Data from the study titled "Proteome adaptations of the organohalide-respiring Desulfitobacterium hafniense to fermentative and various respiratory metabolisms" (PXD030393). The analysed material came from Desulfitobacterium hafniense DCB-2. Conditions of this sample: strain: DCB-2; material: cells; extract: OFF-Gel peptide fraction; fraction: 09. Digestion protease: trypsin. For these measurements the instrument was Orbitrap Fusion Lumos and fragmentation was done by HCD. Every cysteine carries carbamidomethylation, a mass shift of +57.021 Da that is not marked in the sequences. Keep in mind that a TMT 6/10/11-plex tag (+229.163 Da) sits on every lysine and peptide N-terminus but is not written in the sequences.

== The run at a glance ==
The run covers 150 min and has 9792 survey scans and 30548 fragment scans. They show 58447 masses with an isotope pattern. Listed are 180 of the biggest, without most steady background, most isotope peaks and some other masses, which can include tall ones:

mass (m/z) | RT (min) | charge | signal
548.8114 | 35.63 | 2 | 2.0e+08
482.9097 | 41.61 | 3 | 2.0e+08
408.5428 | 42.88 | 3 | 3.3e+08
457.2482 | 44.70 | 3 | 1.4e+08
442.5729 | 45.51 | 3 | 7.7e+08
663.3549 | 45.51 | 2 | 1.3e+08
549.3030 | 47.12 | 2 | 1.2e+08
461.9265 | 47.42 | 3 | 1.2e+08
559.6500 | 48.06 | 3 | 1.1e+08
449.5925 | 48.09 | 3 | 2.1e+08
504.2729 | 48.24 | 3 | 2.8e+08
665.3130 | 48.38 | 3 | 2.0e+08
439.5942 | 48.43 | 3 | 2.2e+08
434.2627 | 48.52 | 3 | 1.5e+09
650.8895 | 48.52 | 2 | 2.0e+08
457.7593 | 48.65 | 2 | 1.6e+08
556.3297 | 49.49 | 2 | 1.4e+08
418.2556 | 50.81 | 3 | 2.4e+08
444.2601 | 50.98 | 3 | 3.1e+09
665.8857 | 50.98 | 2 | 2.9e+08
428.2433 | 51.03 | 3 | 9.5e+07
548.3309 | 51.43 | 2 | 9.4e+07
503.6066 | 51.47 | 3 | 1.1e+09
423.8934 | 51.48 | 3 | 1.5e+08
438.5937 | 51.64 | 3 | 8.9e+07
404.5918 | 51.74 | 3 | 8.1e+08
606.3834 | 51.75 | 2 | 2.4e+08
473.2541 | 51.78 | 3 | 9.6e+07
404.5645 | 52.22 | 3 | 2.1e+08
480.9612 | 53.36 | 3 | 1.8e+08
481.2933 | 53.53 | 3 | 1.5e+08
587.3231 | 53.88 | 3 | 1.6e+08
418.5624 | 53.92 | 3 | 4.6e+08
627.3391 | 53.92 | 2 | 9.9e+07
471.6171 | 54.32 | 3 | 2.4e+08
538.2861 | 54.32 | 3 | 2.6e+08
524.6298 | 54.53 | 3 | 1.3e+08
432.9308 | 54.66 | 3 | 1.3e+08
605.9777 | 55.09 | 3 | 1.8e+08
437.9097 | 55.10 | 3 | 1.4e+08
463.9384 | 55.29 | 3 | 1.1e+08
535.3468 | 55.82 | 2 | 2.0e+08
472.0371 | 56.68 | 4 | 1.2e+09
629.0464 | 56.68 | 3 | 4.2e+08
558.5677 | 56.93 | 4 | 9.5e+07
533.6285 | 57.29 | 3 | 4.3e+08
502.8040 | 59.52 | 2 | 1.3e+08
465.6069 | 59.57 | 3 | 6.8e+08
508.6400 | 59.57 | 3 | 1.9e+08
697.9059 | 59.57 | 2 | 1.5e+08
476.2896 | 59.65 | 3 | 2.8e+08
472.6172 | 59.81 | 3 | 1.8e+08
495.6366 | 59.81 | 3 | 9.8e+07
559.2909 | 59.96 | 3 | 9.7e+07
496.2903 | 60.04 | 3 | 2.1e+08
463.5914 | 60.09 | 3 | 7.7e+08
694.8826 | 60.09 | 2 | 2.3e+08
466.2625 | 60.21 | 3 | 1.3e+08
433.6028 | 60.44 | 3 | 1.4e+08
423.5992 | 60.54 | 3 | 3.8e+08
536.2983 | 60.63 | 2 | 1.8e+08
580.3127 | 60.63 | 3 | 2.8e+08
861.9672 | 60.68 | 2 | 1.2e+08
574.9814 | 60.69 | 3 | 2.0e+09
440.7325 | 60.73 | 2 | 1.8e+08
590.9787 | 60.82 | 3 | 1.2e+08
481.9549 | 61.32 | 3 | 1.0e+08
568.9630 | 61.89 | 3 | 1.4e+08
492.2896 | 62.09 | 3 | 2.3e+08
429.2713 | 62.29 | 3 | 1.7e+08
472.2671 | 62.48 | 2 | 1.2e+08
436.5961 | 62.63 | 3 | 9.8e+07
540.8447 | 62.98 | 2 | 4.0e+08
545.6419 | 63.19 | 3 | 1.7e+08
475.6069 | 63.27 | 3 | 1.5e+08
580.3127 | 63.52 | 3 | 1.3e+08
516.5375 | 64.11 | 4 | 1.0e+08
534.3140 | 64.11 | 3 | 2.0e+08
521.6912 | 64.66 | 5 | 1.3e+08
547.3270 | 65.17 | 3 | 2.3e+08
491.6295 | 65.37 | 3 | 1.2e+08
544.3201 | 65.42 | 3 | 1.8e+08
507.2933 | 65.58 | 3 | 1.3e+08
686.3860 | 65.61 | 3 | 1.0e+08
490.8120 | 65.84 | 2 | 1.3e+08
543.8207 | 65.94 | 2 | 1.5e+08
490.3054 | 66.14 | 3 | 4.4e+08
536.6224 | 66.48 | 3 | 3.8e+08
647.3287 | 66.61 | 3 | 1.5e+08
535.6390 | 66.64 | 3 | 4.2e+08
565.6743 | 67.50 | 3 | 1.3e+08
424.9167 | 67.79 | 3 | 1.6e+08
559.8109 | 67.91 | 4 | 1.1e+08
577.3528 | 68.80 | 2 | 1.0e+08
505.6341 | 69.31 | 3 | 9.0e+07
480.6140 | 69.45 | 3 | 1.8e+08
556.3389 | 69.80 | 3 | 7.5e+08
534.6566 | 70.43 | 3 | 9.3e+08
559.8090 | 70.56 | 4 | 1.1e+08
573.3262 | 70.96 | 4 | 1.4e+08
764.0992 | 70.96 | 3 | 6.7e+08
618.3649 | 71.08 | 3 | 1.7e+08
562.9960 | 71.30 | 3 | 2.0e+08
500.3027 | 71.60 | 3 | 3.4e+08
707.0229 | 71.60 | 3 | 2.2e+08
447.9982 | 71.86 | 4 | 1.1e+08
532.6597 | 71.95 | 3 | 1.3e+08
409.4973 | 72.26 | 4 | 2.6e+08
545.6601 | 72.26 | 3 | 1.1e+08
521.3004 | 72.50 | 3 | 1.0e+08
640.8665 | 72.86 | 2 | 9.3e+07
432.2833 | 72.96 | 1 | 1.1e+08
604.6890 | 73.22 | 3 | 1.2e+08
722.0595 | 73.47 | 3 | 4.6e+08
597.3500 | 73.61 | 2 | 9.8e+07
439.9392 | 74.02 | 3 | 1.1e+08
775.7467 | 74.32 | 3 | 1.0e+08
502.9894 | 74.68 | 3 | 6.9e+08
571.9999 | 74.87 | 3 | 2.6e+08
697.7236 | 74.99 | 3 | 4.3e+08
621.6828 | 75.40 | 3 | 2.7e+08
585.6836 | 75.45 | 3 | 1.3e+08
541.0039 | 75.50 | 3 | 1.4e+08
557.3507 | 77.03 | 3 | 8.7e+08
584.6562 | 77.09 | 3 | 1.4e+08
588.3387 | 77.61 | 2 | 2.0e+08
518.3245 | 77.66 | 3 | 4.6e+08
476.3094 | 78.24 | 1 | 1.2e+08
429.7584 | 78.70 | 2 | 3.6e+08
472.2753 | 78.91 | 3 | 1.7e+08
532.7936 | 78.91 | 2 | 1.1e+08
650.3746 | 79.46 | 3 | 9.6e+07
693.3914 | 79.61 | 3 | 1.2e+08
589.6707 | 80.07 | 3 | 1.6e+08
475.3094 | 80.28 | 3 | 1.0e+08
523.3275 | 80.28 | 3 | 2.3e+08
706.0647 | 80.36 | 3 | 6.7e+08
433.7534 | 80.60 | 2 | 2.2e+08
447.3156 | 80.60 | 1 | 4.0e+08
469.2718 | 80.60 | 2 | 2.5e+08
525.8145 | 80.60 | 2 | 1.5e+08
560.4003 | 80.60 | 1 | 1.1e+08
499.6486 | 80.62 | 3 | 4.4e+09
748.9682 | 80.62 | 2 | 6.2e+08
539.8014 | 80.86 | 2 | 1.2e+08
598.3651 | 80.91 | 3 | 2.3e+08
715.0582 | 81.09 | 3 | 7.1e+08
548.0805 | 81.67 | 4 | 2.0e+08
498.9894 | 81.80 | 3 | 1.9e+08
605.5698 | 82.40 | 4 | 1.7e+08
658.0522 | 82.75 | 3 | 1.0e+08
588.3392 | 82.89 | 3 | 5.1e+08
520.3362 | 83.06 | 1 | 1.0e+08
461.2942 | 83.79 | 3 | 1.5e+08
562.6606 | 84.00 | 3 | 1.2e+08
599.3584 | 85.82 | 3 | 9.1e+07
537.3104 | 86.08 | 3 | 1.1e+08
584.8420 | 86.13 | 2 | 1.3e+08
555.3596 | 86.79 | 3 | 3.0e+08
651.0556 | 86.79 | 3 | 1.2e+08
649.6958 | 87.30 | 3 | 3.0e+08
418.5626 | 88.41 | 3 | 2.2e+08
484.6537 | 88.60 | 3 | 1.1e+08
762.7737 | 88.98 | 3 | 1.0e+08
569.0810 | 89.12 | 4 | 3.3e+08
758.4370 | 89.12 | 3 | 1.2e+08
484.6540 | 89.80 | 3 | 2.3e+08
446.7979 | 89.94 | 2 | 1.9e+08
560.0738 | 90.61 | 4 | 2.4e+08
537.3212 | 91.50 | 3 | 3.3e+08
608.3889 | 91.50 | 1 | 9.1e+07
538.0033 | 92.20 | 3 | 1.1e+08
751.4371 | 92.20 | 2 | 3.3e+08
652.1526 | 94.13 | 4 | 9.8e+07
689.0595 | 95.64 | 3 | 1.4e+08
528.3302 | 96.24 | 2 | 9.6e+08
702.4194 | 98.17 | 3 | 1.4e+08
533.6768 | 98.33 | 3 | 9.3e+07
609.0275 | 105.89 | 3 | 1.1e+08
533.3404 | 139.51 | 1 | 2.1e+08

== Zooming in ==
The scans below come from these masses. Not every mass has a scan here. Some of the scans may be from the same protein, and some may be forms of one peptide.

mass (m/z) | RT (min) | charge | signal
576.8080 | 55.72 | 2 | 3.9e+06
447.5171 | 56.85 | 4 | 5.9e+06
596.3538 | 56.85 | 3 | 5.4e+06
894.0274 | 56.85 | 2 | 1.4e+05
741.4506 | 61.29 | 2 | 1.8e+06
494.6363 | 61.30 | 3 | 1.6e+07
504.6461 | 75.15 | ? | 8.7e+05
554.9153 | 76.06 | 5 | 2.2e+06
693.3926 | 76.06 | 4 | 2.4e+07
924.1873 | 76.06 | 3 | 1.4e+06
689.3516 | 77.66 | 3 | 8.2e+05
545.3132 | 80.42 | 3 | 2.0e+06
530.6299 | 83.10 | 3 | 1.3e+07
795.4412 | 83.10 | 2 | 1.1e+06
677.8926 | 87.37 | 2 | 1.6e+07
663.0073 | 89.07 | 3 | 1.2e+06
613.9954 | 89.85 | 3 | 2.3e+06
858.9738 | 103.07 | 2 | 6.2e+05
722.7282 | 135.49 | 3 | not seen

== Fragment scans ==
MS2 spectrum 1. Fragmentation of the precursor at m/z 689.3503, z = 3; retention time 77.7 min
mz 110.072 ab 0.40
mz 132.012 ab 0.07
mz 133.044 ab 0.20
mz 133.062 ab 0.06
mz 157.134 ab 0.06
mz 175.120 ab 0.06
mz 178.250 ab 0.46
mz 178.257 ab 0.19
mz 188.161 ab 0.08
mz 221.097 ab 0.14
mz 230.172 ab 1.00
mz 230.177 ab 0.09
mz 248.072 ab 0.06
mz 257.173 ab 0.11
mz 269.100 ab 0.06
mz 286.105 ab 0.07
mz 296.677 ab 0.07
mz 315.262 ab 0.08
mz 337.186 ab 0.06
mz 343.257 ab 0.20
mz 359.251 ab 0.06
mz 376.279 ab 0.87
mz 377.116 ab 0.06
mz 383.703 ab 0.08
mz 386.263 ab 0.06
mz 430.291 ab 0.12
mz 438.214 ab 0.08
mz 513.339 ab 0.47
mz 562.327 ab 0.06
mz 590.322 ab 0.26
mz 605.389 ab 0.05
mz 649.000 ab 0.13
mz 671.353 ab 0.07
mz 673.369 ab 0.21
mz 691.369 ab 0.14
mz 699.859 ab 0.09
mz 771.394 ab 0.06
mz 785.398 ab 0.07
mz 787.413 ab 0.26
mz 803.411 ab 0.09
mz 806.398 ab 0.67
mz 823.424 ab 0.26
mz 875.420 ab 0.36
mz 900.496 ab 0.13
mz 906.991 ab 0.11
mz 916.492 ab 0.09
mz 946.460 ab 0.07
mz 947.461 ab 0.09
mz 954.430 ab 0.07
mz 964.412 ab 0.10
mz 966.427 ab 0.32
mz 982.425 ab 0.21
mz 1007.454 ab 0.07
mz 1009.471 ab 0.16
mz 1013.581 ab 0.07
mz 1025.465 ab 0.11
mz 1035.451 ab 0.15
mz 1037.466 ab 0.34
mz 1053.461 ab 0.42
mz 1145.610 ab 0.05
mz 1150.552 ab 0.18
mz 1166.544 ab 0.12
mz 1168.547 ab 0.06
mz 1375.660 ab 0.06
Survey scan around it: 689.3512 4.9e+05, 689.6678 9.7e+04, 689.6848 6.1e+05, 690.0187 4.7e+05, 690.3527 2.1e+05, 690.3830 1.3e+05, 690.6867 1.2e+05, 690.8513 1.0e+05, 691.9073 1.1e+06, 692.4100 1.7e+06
Peak assignments: nothing assigned
Possible identities: none found

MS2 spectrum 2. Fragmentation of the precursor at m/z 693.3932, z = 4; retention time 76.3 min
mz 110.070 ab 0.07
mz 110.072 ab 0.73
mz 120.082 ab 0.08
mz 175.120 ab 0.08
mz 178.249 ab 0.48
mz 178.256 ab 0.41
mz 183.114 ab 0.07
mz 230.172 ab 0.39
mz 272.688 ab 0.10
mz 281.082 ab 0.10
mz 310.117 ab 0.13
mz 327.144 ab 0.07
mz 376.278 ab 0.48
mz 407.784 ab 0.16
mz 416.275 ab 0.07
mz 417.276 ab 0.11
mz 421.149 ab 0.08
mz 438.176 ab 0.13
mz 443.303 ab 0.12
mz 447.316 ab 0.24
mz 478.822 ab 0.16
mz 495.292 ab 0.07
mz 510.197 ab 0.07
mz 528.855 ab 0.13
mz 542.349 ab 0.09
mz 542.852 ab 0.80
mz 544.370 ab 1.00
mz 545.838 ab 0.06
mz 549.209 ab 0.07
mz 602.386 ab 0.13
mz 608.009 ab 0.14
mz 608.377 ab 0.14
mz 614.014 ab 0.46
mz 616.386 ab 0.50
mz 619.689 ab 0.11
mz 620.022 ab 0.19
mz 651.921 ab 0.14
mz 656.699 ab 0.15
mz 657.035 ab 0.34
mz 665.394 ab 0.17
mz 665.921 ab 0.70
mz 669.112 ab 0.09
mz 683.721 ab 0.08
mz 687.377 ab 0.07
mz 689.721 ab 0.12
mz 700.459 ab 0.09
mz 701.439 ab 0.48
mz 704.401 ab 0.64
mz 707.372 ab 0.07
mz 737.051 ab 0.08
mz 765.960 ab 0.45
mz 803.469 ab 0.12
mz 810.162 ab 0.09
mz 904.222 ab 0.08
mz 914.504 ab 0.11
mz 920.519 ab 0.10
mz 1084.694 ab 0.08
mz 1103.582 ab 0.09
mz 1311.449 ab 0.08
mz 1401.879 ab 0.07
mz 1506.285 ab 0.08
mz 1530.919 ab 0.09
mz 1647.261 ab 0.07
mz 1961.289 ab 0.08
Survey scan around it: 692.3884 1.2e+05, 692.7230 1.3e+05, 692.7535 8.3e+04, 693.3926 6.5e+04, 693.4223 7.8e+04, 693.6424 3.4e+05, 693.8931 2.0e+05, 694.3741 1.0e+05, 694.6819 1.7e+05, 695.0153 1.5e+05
Peak assignments: y1 +K at 376.278, y2 +A at 447.316, y3 +P at 544.370, y3²⁺ at 272.688, y4 +C at 704.401, y5 +V at 803.469, y8 +GDQ at 1103.582, b3²⁺ +KVQ at 407.784, b4²⁺ +A at 443.303, b5²⁺ +A at 478.822, b6 +Q at 1084.694, b6²⁺ at 542.852, b7²⁺ +F at 616.386, b8²⁺ +V at 665.921, b9 +A at 1401.879, b9²⁺ at 701.439, b10 +E at 1530.919, b10²⁺ at 765.960, b13²⁺ +HGD at 920.519, b13³⁺ at 614.014, b14³⁺ +Q at 656.699, b15³⁺ +V at 689.721, y4-NH3 at 687.377, y6-NH3 at 914.504, int(HGD) at 310.117, int(HGDQ) at 438.176, imm(H) at 110.072, imm(F) at 120.082, whole tag at 230.172, b14³⁺+i at 657.035
Possible identities:
#1 KVQAAQFVAEHGDQVCPAK (prob. 99%)
From: Alkyl hydroperoxide reductase C (Dhaf_0476, B8FTZ4)

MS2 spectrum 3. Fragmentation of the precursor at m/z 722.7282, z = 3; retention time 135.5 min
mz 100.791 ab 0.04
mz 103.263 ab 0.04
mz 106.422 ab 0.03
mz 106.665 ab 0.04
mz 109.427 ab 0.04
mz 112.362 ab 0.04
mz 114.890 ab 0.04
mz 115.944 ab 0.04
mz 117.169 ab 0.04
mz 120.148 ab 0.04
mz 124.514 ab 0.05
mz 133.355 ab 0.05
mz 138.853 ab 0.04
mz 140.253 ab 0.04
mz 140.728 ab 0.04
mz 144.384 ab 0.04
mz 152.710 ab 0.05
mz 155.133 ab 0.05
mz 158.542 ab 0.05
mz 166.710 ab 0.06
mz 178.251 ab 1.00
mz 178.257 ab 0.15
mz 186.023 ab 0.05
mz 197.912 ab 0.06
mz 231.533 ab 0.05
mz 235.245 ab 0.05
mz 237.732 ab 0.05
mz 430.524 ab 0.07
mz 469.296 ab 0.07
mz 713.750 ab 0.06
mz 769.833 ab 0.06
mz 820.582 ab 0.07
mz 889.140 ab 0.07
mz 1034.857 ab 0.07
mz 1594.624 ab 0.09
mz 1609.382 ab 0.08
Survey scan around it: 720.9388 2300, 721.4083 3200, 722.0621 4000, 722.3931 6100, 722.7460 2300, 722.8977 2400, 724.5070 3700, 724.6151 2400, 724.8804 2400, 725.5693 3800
Peak assignments: nothing assigned
Possible identities: unknown

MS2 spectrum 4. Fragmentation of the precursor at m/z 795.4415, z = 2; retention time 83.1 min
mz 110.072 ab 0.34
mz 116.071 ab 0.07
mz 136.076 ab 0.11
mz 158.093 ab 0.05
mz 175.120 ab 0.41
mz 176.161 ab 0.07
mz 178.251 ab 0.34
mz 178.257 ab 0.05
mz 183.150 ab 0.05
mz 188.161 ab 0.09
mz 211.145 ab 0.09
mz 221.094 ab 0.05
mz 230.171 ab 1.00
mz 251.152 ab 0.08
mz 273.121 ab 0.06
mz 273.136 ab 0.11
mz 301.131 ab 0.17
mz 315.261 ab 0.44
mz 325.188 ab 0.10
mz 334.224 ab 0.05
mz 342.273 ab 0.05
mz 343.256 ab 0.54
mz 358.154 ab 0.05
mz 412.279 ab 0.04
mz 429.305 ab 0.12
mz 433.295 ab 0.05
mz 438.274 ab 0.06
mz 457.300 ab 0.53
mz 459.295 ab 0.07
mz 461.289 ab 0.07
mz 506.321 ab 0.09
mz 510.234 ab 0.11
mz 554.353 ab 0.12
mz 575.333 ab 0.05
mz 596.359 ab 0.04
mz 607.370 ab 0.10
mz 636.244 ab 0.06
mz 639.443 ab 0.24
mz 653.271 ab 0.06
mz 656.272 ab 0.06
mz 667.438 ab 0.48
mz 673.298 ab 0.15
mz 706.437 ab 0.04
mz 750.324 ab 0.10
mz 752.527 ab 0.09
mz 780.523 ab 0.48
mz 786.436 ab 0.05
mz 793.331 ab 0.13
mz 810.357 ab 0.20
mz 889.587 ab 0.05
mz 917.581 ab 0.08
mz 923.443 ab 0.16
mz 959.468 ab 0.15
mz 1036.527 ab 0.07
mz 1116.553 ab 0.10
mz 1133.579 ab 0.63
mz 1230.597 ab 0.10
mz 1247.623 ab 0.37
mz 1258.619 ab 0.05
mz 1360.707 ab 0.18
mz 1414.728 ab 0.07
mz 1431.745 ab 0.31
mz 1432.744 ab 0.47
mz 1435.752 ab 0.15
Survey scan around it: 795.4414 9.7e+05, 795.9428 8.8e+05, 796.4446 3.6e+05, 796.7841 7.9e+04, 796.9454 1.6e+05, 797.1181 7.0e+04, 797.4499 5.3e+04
Peak assignments: y1 +R at 175.120, y4 +GYD at 510.234, y5 +Y at 673.298, y6 +H at 810.357, y7 +I at 923.443, y8 +L at 1036.527, y9 +P at 1133.579, y10 +N at 1247.623, b1 +L at 343.256, b2 +N at 457.300, b3 +P at 554.353, b4 +L at 667.438, b5 +I at 780.523, b6 +H at 917.581, b6²⁺ at 459.295, y1-NH3 at 158.093, y2-NH3 at 273.121, y5-NH3 at 656.272, y6-NH3 at 793.331, y9-NH3 at 1116.553, y10-NH3 at 1230.597, a1 at 315.261, a2 at 429.305, a4 at 639.443, a5 at 752.527, a6 at 889.587, precursor-H2O²⁺ at 786.436, int(PL-CO) at 183.150, int(PL) at 211.145, int(YG) at 221.094, int(IH) at 251.152, int(HY-CO) at 273.136, int(HY) at 301.131, int(NPL) at 325.188, int(HYG) at 358.154, int(NPLI) at 438.274, int(PLIH) at 461.289, imm(H) at 110.072, imm(Y) at 136.076, whole tag at 230.171
Possible identities:
#1 LNPLIHYGYDR (prob. 99%)
From: Tryptophan synthase alpha chain (trpA, B8FVH7)

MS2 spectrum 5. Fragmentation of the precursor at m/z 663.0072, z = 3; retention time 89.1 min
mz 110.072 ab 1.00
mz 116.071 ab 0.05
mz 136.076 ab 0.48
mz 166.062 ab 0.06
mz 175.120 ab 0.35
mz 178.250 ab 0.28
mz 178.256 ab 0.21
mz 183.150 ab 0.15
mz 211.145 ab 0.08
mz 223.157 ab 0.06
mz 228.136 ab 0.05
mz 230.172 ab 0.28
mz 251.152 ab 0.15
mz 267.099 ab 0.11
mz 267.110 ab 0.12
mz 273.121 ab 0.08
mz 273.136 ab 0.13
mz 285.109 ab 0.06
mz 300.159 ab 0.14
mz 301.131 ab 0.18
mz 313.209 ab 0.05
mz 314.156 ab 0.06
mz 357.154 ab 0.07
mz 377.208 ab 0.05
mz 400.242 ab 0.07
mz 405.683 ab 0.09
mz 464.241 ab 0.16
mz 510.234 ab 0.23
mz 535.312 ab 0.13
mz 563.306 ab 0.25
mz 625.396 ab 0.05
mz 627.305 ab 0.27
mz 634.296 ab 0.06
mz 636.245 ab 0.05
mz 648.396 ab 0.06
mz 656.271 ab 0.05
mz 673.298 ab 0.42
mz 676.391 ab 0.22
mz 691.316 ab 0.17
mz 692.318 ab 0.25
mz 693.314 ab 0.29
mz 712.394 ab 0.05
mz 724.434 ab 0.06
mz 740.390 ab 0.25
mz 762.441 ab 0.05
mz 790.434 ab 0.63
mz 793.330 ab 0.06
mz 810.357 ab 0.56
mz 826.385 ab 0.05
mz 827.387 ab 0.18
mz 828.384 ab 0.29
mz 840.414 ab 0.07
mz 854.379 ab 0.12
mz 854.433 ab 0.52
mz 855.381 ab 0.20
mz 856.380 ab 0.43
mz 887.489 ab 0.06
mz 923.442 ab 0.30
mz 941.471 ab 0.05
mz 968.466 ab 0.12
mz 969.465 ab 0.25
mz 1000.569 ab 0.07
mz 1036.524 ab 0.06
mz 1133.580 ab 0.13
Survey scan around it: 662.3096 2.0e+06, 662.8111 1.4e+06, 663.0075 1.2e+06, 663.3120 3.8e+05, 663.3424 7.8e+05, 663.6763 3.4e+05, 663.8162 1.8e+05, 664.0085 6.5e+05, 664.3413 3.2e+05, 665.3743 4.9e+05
Relative to scan 4, the neutral mass is about 397.13 Da heavier. Shared peaks include scan 4's y1, y4, y5, y6, y7, y8 and y9. Shifted by that mass: that scan's b1 to 740.390 (b4 here), b2 to 854.433 (b5 here).
Peak assignments: y1 +R at 175.120, y4 +GYD at 510.234, y5 +Y at 673.298, y6 +H at 810.357, y6²⁺ at 405.683, y7 +I at 923.442, y8 +L at 1036.524, y9 +P at 1133.580, b1 +M(ox) at 377.208, b2 +S at 464.241, b3 +Y at 627.305, b4 +L at 740.390, b5 +N at 854.433, y2-NH3 at 273.121, y5-NH3 at 656.271, y6-NH3 at 793.330, b2-CH4SO at 400.242, b3-CH4SO at 563.306, b4-CH4SO at 676.391, b5-CH4SO at 790.434, b6-CH4SO at 887.489, b7-CH4SO at 1000.569, a4 at 712.394, int(PL-CO) at 183.150, int(PL) at 211.145, int(IH-CO) at 223.157, int(LN) at 228.136, int(IH) at 251.152, int(HY-CO) at 273.136, int(HY) at 301.131, imm(H) at 110.072, imm(Y) at 136.076, whole tag at 230.172
Possible identities:
#1 M(ox)SYLNPLIHYGYDR (prob. 99%)
From: Tryptophan synthase alpha chain (trpA, B8FVH7)

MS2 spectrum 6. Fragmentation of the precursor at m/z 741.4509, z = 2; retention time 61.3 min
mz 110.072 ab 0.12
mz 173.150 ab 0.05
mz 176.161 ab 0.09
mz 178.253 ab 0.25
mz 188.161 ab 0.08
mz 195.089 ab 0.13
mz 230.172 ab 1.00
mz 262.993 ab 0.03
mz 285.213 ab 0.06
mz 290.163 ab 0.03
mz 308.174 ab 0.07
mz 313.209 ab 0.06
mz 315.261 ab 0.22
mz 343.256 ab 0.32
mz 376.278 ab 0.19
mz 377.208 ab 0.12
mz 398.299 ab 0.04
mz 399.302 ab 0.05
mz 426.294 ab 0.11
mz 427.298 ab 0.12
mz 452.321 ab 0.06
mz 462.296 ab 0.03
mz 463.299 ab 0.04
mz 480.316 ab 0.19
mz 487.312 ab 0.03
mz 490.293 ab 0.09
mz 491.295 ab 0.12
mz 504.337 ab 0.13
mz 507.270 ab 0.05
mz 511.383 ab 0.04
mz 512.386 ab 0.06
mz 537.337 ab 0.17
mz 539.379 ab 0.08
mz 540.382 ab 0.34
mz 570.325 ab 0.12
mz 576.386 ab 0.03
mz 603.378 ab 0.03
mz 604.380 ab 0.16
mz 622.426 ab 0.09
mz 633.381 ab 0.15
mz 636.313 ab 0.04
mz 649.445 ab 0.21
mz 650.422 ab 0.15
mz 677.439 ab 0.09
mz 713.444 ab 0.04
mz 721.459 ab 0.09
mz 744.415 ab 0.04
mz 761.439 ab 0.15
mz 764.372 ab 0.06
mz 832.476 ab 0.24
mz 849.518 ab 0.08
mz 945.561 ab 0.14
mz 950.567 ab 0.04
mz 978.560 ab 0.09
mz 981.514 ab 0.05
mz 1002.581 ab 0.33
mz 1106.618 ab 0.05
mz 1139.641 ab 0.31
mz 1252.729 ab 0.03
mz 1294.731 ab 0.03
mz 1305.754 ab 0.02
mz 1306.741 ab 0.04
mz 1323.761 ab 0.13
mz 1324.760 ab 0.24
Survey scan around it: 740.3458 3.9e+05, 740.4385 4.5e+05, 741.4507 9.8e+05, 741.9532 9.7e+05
Peak assignments: y1 +K at 376.278, y2 +Q at 504.337, y3 +E at 633.381, y4 +Q at 761.439, y5 +A at 832.476, y6 +L at 945.561, y7 +G at 1002.581, y8 +H at 1139.641, y8²⁺ at 570.325, b1 +I at 343.256, b2 +H at 480.316, b3 +G at 537.337, b4 +L at 650.422, b5 +A at 721.459, b6 +Q at 849.518, b7 +E at 978.560, b8 +Q at 1106.618, y2-NH3 at 487.312, y4-NH3 at 744.415, a1 at 315.261, a2 at 452.321, a4 at 622.426, a7 at 950.567, int(HG) at 195.089, int(HGL) at 308.174, imm(H) at 110.072, whole tag at 230.172
Possible identities:
#1 IHGLAQEQK (prob. 99%)
From: Tryptophan synthase alpha chain (trpA, B8FVH7)

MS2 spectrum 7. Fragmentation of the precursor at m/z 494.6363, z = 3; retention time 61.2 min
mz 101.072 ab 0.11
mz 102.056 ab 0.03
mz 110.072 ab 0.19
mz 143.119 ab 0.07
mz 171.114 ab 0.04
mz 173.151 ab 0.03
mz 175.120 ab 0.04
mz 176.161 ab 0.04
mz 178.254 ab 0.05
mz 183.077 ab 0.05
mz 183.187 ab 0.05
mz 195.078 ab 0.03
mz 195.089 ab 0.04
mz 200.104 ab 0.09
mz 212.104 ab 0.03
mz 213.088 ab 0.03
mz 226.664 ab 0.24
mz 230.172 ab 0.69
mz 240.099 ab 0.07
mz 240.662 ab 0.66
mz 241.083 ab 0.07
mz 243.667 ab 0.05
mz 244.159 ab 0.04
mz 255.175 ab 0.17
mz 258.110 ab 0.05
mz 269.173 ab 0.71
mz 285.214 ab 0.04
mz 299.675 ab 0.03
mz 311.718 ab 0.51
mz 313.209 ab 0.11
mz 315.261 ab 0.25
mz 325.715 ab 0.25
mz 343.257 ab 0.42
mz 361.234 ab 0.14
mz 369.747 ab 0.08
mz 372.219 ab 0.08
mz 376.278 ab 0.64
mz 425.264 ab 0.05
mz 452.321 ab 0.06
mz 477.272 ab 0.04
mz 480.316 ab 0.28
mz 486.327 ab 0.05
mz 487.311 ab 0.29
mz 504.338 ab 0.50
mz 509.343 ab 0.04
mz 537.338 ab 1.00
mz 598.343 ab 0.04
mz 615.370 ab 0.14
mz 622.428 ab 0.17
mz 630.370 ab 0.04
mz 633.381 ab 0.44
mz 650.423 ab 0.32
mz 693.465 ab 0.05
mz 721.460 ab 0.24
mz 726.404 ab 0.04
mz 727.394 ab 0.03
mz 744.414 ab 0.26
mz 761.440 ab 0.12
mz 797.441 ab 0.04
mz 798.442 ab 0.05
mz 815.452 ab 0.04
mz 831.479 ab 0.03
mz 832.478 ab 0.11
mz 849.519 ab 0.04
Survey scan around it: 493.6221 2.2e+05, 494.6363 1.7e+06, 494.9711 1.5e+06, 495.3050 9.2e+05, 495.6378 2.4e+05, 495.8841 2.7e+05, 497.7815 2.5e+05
The same neutral mass as scan 6, at another charge and at about the same time. Recurring here: scan 6's b4, b5, b6, y1, y2, y3, y4 and y5.
Peak assignments: y1 +K at 376.278, y2 +Q at 504.338, y3 +E at 633.381, y4 +Q at 761.440, y5 +A at 832.478, b1 +I at 343.257, b2 +H at 480.316, b2²⁺ at 240.662, b3 +G at 537.338, b3²⁺ at 269.173, b4 +L at 650.423, b4²⁺ at 325.715, b5 +A at 721.460, b5²⁺ at 361.234, b6 +Q at 849.519, b6²⁺ at 425.264, y2-H2O at 486.327, y2-NH3 at 487.311, y2-NH3²⁺ at 244.159, y3-H2O at 615.370, y4-NH3 at 744.414, y4-H2O²⁺ at 372.219, y5-NH3 at 815.452, a1 at 315.261, a2 at 452.321, a3 at 509.343, a4 at 622.428, a5 at 693.465, int(GL-CO) at 143.119, int(GL) at 171.114, int(HG) at 195.089, int(AQ) at 200.104, int(QE-H2O) at 240.099, int(QE) at 258.110, imm(Q) at 101.072, imm(E) at 102.056, imm(H) at 110.072, whole tag at 230.172
Possible identities:
#1 IHGLAQEQK (prob. 99%)
From: Tryptophan synthase alpha chain (trpA, B8FVH7)

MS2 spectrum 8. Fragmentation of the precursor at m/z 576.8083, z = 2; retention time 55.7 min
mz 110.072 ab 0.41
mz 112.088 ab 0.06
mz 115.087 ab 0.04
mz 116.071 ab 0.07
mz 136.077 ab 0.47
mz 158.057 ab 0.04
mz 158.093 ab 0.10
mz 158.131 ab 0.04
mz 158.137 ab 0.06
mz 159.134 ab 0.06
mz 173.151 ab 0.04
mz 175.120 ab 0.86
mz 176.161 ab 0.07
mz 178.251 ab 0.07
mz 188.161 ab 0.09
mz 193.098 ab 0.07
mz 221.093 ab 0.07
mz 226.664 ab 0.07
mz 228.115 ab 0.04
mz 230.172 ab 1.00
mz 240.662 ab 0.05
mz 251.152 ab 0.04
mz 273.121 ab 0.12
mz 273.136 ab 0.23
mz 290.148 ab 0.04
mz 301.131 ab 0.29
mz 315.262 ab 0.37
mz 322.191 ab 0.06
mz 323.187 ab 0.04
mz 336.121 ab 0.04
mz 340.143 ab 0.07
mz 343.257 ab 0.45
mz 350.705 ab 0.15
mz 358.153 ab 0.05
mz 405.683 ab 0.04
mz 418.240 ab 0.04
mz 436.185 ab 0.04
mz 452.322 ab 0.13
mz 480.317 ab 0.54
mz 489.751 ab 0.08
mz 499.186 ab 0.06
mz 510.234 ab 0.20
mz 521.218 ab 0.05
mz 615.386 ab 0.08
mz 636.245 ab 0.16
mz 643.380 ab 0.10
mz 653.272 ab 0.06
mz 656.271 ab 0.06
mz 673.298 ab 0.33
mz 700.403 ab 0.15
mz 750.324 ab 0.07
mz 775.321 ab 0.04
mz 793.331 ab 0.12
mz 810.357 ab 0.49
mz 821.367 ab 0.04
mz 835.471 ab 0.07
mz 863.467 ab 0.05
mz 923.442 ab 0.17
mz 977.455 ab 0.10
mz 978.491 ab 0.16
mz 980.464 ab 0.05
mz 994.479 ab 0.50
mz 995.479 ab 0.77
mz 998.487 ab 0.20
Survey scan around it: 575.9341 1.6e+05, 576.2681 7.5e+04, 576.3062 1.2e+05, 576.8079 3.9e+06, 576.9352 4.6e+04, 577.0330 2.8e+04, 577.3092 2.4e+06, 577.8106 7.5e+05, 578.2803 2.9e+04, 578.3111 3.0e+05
Compared with scan 4, the neutral mass is about 437.27 Da lighter. Shared peaks include that scan's b1, y1, y4, y5 and y6. Shifted by that mass: scan 4's b6 to 480.317 (b2 here).
Peak assignments: y1 +R at 175.120, y2 +D at 290.148, y4 +GY at 510.234, y5 +Y at 673.298, y6 +H at 810.357, y6²⁺ at 405.683, b1 +I at 343.257, b2 +H at 480.317, b3 +Y at 643.380, b4 +G at 700.403, b4²⁺ at 350.705, b5 +Y at 863.467, b6 +D at 978.491, b6²⁺ at 489.751, y1-NH3 at 158.093, y2-NH3 at 273.121, y3-NH3 at 436.185, y5-NH3 at 656.271, y6-NH3 at 793.331, a1 at 315.262, a2 at 452.322, a3 at 615.386, a5 at 835.471, int(YG-CO) at 193.098, int(YG) at 221.093, int(HY-CO) at 273.136, int(HY) at 301.131, int(GYD) at 336.121, int(HYG) at 358.153, int(YGYD) at 499.186, int(HYGY) at 521.218, imm(H) at 110.072, imm(R-NH3) at 112.088, imm(Y) at 136.077, whole tag at 230.172
Possible identities:
#1 IHYGYDR (prob. 99%)
From: Tryptophan synthase alpha chain (trpA, B8FVH7)

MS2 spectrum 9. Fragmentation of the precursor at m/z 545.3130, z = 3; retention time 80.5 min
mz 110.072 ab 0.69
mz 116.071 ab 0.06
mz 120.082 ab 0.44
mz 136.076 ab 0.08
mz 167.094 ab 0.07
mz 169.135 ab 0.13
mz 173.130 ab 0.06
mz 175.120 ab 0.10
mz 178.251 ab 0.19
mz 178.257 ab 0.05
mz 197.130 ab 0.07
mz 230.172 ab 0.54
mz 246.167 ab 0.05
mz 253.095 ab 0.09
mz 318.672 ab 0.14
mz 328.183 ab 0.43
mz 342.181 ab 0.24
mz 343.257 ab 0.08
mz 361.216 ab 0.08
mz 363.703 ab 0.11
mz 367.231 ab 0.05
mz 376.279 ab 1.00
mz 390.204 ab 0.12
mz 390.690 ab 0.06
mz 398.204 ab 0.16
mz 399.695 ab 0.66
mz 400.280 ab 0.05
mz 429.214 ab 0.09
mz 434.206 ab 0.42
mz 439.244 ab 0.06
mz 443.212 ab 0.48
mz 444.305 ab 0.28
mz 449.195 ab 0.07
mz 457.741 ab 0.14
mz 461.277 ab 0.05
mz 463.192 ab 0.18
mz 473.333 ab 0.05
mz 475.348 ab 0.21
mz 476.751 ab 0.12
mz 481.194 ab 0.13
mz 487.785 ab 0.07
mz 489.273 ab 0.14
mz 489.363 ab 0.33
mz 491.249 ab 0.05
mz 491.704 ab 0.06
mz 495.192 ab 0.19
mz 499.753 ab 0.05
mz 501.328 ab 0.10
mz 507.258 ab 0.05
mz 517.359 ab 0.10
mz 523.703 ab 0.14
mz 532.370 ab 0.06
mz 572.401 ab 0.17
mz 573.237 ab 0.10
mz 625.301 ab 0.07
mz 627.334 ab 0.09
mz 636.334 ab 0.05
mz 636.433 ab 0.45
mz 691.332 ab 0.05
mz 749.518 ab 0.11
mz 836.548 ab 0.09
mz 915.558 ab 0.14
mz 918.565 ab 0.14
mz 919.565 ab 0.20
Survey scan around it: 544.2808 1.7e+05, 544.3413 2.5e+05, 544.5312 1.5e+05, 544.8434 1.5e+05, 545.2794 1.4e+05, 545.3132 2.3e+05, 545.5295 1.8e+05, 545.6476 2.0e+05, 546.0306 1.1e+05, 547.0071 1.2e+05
Peak assignments: y1 +K at 376.279, y2 +I at 489.363, y3 +F at 636.433, y4 +L at 749.518, y5 +S at 836.548, b1 +C at 390.204, b2 +V at 489.273, b4²⁺ +GH at 342.181, b5²⁺ +D at 399.695, b6²⁺ +S at 443.212, b7²⁺ +L at 499.753, b5-H2O²⁺ at 390.690, b6-H2O²⁺ at 434.206, a2 at 461.277, int(HD) at 253.095, imm(H) at 110.072, imm(F) at 120.082, whole tag at 230.172
Possible identities:
#1 CVGHDSLFIK (prob. 99%)
From: Metal-binding protein (Dhaf_4575, B8FWS8)

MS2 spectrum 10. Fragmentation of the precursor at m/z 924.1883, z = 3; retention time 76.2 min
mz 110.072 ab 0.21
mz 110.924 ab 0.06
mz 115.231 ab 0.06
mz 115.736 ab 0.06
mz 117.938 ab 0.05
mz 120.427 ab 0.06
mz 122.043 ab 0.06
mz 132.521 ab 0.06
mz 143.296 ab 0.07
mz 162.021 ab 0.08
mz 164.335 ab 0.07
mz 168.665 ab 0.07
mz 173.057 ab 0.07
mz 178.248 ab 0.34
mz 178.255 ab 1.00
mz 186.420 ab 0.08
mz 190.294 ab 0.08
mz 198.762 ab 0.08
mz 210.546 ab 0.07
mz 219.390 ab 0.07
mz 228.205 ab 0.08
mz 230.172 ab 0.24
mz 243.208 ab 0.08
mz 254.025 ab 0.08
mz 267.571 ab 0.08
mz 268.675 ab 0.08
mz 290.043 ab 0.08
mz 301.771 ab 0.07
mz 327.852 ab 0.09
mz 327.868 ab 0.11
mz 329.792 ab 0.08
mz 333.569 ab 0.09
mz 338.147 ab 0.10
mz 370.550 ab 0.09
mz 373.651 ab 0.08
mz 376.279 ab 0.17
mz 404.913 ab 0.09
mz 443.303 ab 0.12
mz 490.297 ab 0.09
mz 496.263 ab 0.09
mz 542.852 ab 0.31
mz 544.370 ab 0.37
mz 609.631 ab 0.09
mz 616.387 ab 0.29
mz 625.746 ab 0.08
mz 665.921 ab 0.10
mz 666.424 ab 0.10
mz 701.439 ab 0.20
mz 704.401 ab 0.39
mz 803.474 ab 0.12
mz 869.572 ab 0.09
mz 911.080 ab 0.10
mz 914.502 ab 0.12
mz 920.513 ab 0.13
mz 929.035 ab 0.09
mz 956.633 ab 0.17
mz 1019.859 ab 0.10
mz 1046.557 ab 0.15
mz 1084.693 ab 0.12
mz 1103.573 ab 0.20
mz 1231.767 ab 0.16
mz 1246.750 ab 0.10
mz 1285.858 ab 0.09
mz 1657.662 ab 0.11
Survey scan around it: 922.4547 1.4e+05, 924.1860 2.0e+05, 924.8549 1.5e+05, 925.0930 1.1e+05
The same neutral mass as scan 2, in a different charge state and at about the same time. The peaks in common include that scan's b8²⁺, b9²⁺, b13²⁺, y1, y3, y4, y5 and y8.
Peak assignments: y1 +K at 376.279, y3 +PA at 544.370, y4 +C at 704.401, y5 +V at 803.474, y7 +DQ at 1046.557, y8 +G at 1103.573, b4²⁺ at 443.303, b5 +A at 956.633, b6 +Q at 1084.693, b6²⁺ at 542.852, b7 +F at 1231.767, b7²⁺ at 616.387, b8²⁺ +V at 665.921, b9²⁺ +A at 701.439, b13²⁺ at 920.513, y6-NH3 at 914.502, int(AEH) at 338.147, imm(H) at 110.072, whole tag at 230.172, b8²⁺+i at 666.424
Possible identities:
#1 KVQAAQFVAEHGDQVCPAK (prob. 99%)
From: Alkyl hydroperoxide reductase C (Dhaf_0476, B8FTZ4)

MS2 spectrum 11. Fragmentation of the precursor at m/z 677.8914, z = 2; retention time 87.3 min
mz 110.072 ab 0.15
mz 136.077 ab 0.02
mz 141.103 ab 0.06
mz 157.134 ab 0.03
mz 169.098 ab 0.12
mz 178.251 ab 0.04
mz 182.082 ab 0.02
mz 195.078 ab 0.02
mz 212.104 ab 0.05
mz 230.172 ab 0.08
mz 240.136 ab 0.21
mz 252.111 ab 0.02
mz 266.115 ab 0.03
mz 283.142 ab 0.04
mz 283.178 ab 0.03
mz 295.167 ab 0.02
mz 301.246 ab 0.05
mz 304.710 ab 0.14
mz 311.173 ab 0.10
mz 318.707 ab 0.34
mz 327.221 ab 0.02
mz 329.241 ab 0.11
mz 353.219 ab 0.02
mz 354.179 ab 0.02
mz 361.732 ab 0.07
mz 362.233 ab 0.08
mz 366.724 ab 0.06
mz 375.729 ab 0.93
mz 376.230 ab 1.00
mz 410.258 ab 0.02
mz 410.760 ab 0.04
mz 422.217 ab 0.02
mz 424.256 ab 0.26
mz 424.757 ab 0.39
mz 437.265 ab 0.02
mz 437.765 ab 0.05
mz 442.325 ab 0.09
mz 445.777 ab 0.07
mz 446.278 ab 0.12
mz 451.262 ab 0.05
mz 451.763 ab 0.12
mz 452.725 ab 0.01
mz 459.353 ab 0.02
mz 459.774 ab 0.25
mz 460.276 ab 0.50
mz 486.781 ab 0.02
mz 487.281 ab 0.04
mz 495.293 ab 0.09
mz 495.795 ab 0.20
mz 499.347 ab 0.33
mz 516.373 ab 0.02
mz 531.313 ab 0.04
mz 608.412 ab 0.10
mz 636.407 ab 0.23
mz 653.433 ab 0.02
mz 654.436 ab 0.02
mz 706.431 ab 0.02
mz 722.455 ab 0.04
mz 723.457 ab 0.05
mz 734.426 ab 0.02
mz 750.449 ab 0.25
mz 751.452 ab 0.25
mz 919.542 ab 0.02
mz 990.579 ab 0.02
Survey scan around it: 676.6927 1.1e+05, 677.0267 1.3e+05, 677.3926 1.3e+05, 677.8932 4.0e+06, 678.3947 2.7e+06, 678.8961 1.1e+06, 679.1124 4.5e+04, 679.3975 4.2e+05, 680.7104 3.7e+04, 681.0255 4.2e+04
Peak assignments: y1 +Y at 182.082, y2 +L at 295.167, b1 +V at 329.241, b2 +L at 442.325, b3 +G at 499.347, b4 +H at 636.407, b5 +N at 750.449, b5²⁺ at 375.729, b6²⁺ +P at 424.256, b7²⁺ +A at 459.774, b8²⁺ +A at 495.293, b5-H2O²⁺ at 366.724, b7-NH3²⁺ at 451.262, b8-NH3²⁺ at 486.781, a1 at 301.246, a4 at 608.412, a5 at 722.455, int(PAA) at 240.136, int(NPA) at 283.142, int(PAAA) at 311.173, int(NPAA) at 354.179, int(LGHN) at 422.217, imm(H) at 110.072, imm(Y) at 136.077, whole tag at 230.172
Possible identities:
#1 VLGHNPAAALY (prob. 99%)
From: Metal-binding protein (Dhaf_4575, B8FWS8)

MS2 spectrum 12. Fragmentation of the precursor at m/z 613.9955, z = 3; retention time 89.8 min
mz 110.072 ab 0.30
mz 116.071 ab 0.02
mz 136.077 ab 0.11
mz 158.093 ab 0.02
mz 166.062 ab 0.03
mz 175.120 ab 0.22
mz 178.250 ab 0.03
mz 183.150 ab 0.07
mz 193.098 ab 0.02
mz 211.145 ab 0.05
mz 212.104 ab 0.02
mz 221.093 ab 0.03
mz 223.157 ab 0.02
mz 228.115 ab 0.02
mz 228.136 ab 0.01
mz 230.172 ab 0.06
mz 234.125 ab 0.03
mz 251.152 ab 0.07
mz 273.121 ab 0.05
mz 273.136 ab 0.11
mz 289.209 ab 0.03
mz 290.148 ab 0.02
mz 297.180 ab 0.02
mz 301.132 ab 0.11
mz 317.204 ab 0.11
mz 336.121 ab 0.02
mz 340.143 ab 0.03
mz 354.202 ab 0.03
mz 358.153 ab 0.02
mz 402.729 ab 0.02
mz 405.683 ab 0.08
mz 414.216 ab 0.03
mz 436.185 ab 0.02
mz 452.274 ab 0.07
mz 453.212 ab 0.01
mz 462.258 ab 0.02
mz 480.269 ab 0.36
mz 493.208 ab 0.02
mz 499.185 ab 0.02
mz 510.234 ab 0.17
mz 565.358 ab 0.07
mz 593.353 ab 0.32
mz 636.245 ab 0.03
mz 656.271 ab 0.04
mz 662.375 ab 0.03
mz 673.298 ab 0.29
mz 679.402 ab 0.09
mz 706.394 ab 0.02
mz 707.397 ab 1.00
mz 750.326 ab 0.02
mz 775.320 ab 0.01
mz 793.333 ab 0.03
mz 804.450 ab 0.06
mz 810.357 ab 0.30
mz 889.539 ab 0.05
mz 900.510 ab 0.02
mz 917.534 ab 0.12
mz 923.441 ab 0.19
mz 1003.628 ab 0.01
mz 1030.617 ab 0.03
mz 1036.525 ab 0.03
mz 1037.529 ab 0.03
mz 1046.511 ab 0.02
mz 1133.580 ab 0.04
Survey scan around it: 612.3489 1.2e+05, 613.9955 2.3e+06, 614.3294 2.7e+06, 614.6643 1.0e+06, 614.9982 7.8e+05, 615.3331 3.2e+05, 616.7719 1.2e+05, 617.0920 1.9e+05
Relative to scan 4, the neutral mass is about 250.10 Da heavier. Recurring here: that scan's y1, y4, y5, y6, y7, y8 and y9. Moved by the same mass: scan 4's b1 to 593.353 (b3 here), b2 to 707.397 (b4 here), b3 to 804.450 (b5 here), b4 to 917.534 (b6 here), b5 to 1030.617 (b7 here).
Peak assignments: y1 +R at 175.120, y2 +D at 290.148, y3 +Y at 453.212, y4 +G at 510.234, y5 +Y at 673.298, y6 +H at 810.357, y6²⁺ at 405.683, y7 +I at 923.441, y8 +L at 1036.525, y9 +P at 1133.580, b1 +S at 317.204, b2 +Y at 480.269, b3 +L at 593.353, b4 +N at 707.397, b5 +P at 804.450, b6 +L at 917.534, b7 +I at 1030.617, y1-NH3 at 158.093, y2-NH3 at 273.121, y3-NH3 at 436.185, y4-NH3 at 493.208, y5-NH3 at 656.271, y6-NH3 at 793.333, b2-H2O at 462.258, b6-NH3 at 900.510, a1 at 289.209, a2 at 452.274, a3 at 565.358, a4 at 679.402, a6 at 889.539, int(PL-CO) at 183.150, int(YG-CO) at 193.098, int(PL) at 211.145, int(NP) at 212.104, int(YG) at 221.093, int(IH-CO) at 223.157, int(LN) at 228.136, int(IH) at 251.152, int(HY-CO) at 273.136, int(HY) at 301.132, int(GYD) at 336.121, int(HYG) at 358.153, int(IHY) at 414.216, int(YGYD) at 499.185, imm(H) at 110.072, imm(Y) at 136.077, whole tag at 230.172, y8+i at 1037.529
Possible identities:
#1 SYLNPLIHYGYDR (prob. 99%)
From: Tryptophan synthase alpha chain (trpA, B8FVH7)

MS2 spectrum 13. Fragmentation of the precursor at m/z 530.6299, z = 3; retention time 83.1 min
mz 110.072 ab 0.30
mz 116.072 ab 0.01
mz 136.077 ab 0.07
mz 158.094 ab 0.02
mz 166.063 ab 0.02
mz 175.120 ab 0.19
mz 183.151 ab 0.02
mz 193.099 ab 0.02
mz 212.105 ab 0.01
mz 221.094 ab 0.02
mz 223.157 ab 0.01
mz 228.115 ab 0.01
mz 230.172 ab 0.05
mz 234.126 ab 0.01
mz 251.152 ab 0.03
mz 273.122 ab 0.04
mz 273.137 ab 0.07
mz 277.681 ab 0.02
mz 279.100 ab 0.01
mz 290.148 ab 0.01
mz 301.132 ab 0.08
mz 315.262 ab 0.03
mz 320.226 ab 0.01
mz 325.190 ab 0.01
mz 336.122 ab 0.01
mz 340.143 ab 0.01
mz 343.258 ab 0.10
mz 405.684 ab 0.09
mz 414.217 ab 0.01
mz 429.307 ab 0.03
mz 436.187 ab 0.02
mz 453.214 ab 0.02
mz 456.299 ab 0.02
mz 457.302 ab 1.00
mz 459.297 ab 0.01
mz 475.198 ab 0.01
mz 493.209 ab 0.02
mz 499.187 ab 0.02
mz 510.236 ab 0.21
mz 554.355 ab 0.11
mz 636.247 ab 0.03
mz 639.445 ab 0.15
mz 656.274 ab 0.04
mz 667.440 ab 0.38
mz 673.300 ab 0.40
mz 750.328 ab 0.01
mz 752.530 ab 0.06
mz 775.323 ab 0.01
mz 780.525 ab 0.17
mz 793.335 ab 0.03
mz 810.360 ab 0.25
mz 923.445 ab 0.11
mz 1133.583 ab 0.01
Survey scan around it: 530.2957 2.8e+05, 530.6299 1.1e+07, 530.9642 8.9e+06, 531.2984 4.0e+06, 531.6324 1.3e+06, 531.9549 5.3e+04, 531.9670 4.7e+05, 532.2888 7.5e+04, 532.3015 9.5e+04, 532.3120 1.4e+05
The same neutral mass as scan 4, in a different charge state and at about the same time. Recurring here: that scan's b5, b6²⁺, y1, y4, y5, y6, y7 and y9.
Peak assignments: y1 +R at 175.120, y2 +D at 290.148, y3 +Y at 453.214, y4 +G at 510.236, y5 +Y at 673.300, y6 +H at 810.360, y6²⁺ at 405.684, y7 +I at 923.445, y9 +PL at 1133.583, b1 +L at 343.258, b2 +N at 457.302, b3 +P at 554.355, b4 +L at 667.440, b5 +I at 780.525, b6²⁺ +H at 459.297, y1-NH3 at 158.094, y2-NH3 at 273.122, y3-NH3 at 436.187, y4-NH3 at 493.209, y5-NH3 at 656.274, y6-NH3 at 793.335, a1 at 315.262, a2 at 429.307, a4 at 639.445, a5 at 752.530, int(YG-CO) at 193.099, int(NP) at 212.105, int(YG) at 221.094, int(IH-CO) at 223.157, int(IH) at 251.152, int(HY-CO) at 273.137, int(YD) at 279.100, int(HY) at 301.132, int(NPL) at 325.190, int(GYD) at 336.122, int(IHY) at 414.217, int(YGYD) at 499.187, imm(H) at 110.072, imm(Y) at 136.077, whole tag at 230.172
Possible identities:
#1 LNPLIHYGYDR (prob. 99%)
From: Tryptophan synthase alpha chain (trpA, B8FVH7)

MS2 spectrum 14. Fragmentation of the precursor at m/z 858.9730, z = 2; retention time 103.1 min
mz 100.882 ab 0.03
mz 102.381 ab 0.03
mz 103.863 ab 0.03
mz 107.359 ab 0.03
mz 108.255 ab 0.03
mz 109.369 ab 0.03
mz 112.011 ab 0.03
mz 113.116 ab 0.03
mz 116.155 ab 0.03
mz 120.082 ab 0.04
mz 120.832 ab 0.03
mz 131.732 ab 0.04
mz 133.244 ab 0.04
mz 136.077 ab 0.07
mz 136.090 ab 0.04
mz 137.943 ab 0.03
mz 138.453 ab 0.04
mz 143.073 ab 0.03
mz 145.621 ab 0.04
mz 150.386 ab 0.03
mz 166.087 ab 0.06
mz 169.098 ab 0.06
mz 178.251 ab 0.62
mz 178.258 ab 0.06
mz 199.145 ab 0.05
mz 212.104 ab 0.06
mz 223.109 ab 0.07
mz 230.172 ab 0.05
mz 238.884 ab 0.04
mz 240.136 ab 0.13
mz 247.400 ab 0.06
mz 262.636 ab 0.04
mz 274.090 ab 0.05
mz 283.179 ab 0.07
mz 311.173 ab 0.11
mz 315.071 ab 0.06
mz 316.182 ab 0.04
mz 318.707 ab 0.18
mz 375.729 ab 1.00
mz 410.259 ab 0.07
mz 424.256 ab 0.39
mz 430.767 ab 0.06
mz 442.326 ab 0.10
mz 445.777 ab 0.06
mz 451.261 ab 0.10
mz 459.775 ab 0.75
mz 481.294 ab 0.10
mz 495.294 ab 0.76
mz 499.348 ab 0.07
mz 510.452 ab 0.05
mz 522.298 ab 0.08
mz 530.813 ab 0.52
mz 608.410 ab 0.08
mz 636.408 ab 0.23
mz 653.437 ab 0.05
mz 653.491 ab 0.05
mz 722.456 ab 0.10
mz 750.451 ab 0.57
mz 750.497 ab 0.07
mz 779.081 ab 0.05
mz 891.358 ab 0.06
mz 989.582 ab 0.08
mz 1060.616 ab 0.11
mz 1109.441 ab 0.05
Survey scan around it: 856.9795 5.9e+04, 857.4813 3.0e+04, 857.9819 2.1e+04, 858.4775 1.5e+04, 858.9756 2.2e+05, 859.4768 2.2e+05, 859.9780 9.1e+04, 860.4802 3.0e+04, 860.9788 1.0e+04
Compared with scan 11, the neutral mass is about 362.16 Da heavier. The peaks in common include that scan's b2, b3, b4, b5, b7²⁺ and b8²⁺.
Peak assignments: y1 +F at 166.087, y2 +G at 223.109, b2 +VL at 442.326, b3 +G at 499.348, b4 +H at 636.408, b5 +N at 750.451, b7²⁺ +PA at 459.775, b8 +A at 989.582, b8²⁺ at 495.294, b9 +A at 1060.616, b9²⁺ at 530.813, b7-NH3²⁺ at 451.261, b9-NH3²⁺ at 522.298, a4 at 608.410, a5 at 722.456, int(PA) at 169.098, int(NP) at 212.104, int(PAA) at 240.136, int(PAAA) at 311.173, int(PAAAL) at 424.256, imm(F) at 120.082, imm(Y) at 136.077, whole tag at 230.172
Possible identities:
#1 VLGHNPAAALYASGF (prob. 99%)
From: Metal-binding protein (Dhaf_4575, B8FWS8)

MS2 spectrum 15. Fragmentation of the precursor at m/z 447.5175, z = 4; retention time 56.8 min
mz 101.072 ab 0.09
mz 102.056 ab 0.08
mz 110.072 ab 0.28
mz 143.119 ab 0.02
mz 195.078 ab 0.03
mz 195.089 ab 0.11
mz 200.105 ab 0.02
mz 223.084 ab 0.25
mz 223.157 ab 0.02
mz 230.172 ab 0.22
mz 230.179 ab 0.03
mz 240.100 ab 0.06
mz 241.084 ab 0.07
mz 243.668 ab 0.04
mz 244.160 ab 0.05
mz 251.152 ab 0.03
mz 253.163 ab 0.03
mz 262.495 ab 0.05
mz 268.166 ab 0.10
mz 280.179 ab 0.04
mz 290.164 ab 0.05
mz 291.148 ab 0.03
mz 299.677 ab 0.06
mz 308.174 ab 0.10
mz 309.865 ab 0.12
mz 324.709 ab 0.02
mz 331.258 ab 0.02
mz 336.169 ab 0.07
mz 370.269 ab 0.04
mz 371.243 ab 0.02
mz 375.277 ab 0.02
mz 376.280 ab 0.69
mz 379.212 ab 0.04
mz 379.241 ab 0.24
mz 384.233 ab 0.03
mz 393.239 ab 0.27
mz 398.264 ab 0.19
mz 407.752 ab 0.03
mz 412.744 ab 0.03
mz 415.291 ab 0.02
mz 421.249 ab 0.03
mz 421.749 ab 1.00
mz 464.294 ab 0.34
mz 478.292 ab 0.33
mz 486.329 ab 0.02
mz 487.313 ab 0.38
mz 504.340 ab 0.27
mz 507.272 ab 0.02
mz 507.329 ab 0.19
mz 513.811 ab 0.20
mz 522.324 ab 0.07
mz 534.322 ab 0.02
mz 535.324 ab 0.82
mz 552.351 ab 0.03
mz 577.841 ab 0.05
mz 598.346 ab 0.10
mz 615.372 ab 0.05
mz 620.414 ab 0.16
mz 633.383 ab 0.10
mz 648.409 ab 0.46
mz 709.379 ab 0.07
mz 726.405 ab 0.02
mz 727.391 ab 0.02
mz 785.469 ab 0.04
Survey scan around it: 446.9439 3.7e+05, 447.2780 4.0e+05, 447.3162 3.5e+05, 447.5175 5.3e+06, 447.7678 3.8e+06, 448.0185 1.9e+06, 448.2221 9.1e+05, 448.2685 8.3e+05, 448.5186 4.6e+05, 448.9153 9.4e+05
Compared with scan 6, the neutral mass is about 305.15 Da heavier. Shared peaks include that scan's y1, y2 and y3. Moved by the same mass: scan 6's b1 to 648.409 (b4 here), b2 to 785.469 (b5 here).
Peak assignments: y1 +K at 376.280, y2 +Q at 504.340, y3 +E at 633.383, b2 +PA at 398.264, b3 +H at 535.324, b3²⁺ at 268.166, b4 +I at 648.409, b4²⁺ at 324.709, b5 +H at 785.469, b5²⁺ at 393.239, b5³⁺ at 262.495, b6²⁺ +G at 421.749, b7²⁺ +L at 478.292, b8²⁺ +A at 513.811, b9²⁺ +Q at 577.841, y2-H2O at 486.329, y2-NH3 at 487.313, y2-NH3²⁺ at 244.160, y3-H2O at 615.372, b5-H2O²⁺ at 384.233, b6-H2O²⁺ at 412.744, a2 at 370.269, a3 at 507.329, a4 at 620.414, int(HG) at 195.089, int(AQ) at 200.105, int(HI-CO) at 223.157, int(HI) at 251.152, int(IHG) at 308.174, int(HGLA) at 379.212, imm(Q) at 101.072, imm(E) at 102.056, imm(H) at 110.072, whole tag at 230.172
Possible identities:
#1 PAHIHGLAQEQK (prob. 99%)
From: Tryptophan synthase alpha chain (trpA, B8FVH7)

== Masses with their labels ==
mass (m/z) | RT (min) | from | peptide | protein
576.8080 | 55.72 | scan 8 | IHYGYDR | trpA
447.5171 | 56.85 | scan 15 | PAHIHGLAQEQK | trpA
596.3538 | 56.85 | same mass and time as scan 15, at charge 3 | PAHIHGLAQEQK | trpA
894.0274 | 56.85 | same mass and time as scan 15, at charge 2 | PAHIHGLAQEQK | trpA
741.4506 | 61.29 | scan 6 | IHGLAQEQK | trpA
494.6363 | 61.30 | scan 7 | IHGLAQEQK | trpA
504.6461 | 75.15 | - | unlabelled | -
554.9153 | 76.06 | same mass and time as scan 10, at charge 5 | KVQAAQFVAEHGDQVCPAK | Alkyl hydroperoxide reductase C (B8FTZ4)
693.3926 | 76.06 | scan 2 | KVQAAQFVAEHGDQVCPAK | Alkyl hydroperoxide reductase C (B8FTZ4)
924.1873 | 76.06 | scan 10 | KVQAAQFVAEHGDQVCPAK | Alkyl hydroperoxide reductase C (B8FTZ4)
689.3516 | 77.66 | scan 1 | unlabelled | -
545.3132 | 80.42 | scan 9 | CVGHDSLFIK | Metal-binding protein (B8FWS8)
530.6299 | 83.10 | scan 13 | LNPLIHYGYDR | trpA
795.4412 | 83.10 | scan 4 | LNPLIHYGYDR | trpA
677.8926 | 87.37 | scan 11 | VLGHNPAAALY | Metal-binding protein (B8FWS8)
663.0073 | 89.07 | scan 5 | M(ox)SYLNPLIHYGYDR | trpA
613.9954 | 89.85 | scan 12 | SYLNPLIHYGYDR | trpA
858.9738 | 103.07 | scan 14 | VLGHNPAAALYASGF | Metal-binding protein (B8FWS8)
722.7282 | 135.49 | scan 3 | unlabelled | -

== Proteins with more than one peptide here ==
- Scans 4, 5, 6, 7, 8, 12, 13 and 15: 6 peptides of Tryptophan synthase alpha chain (trpA, B8FVH7). These scans cover residues 106-119 and 169-180 of its 288 residues.
- Scans 9, 11 and 14: 3 peptides of Metal-binding protein (Dhaf_4575, B8FWS8). These scans cover residues 169-178 and 193-207 of its 218 residues.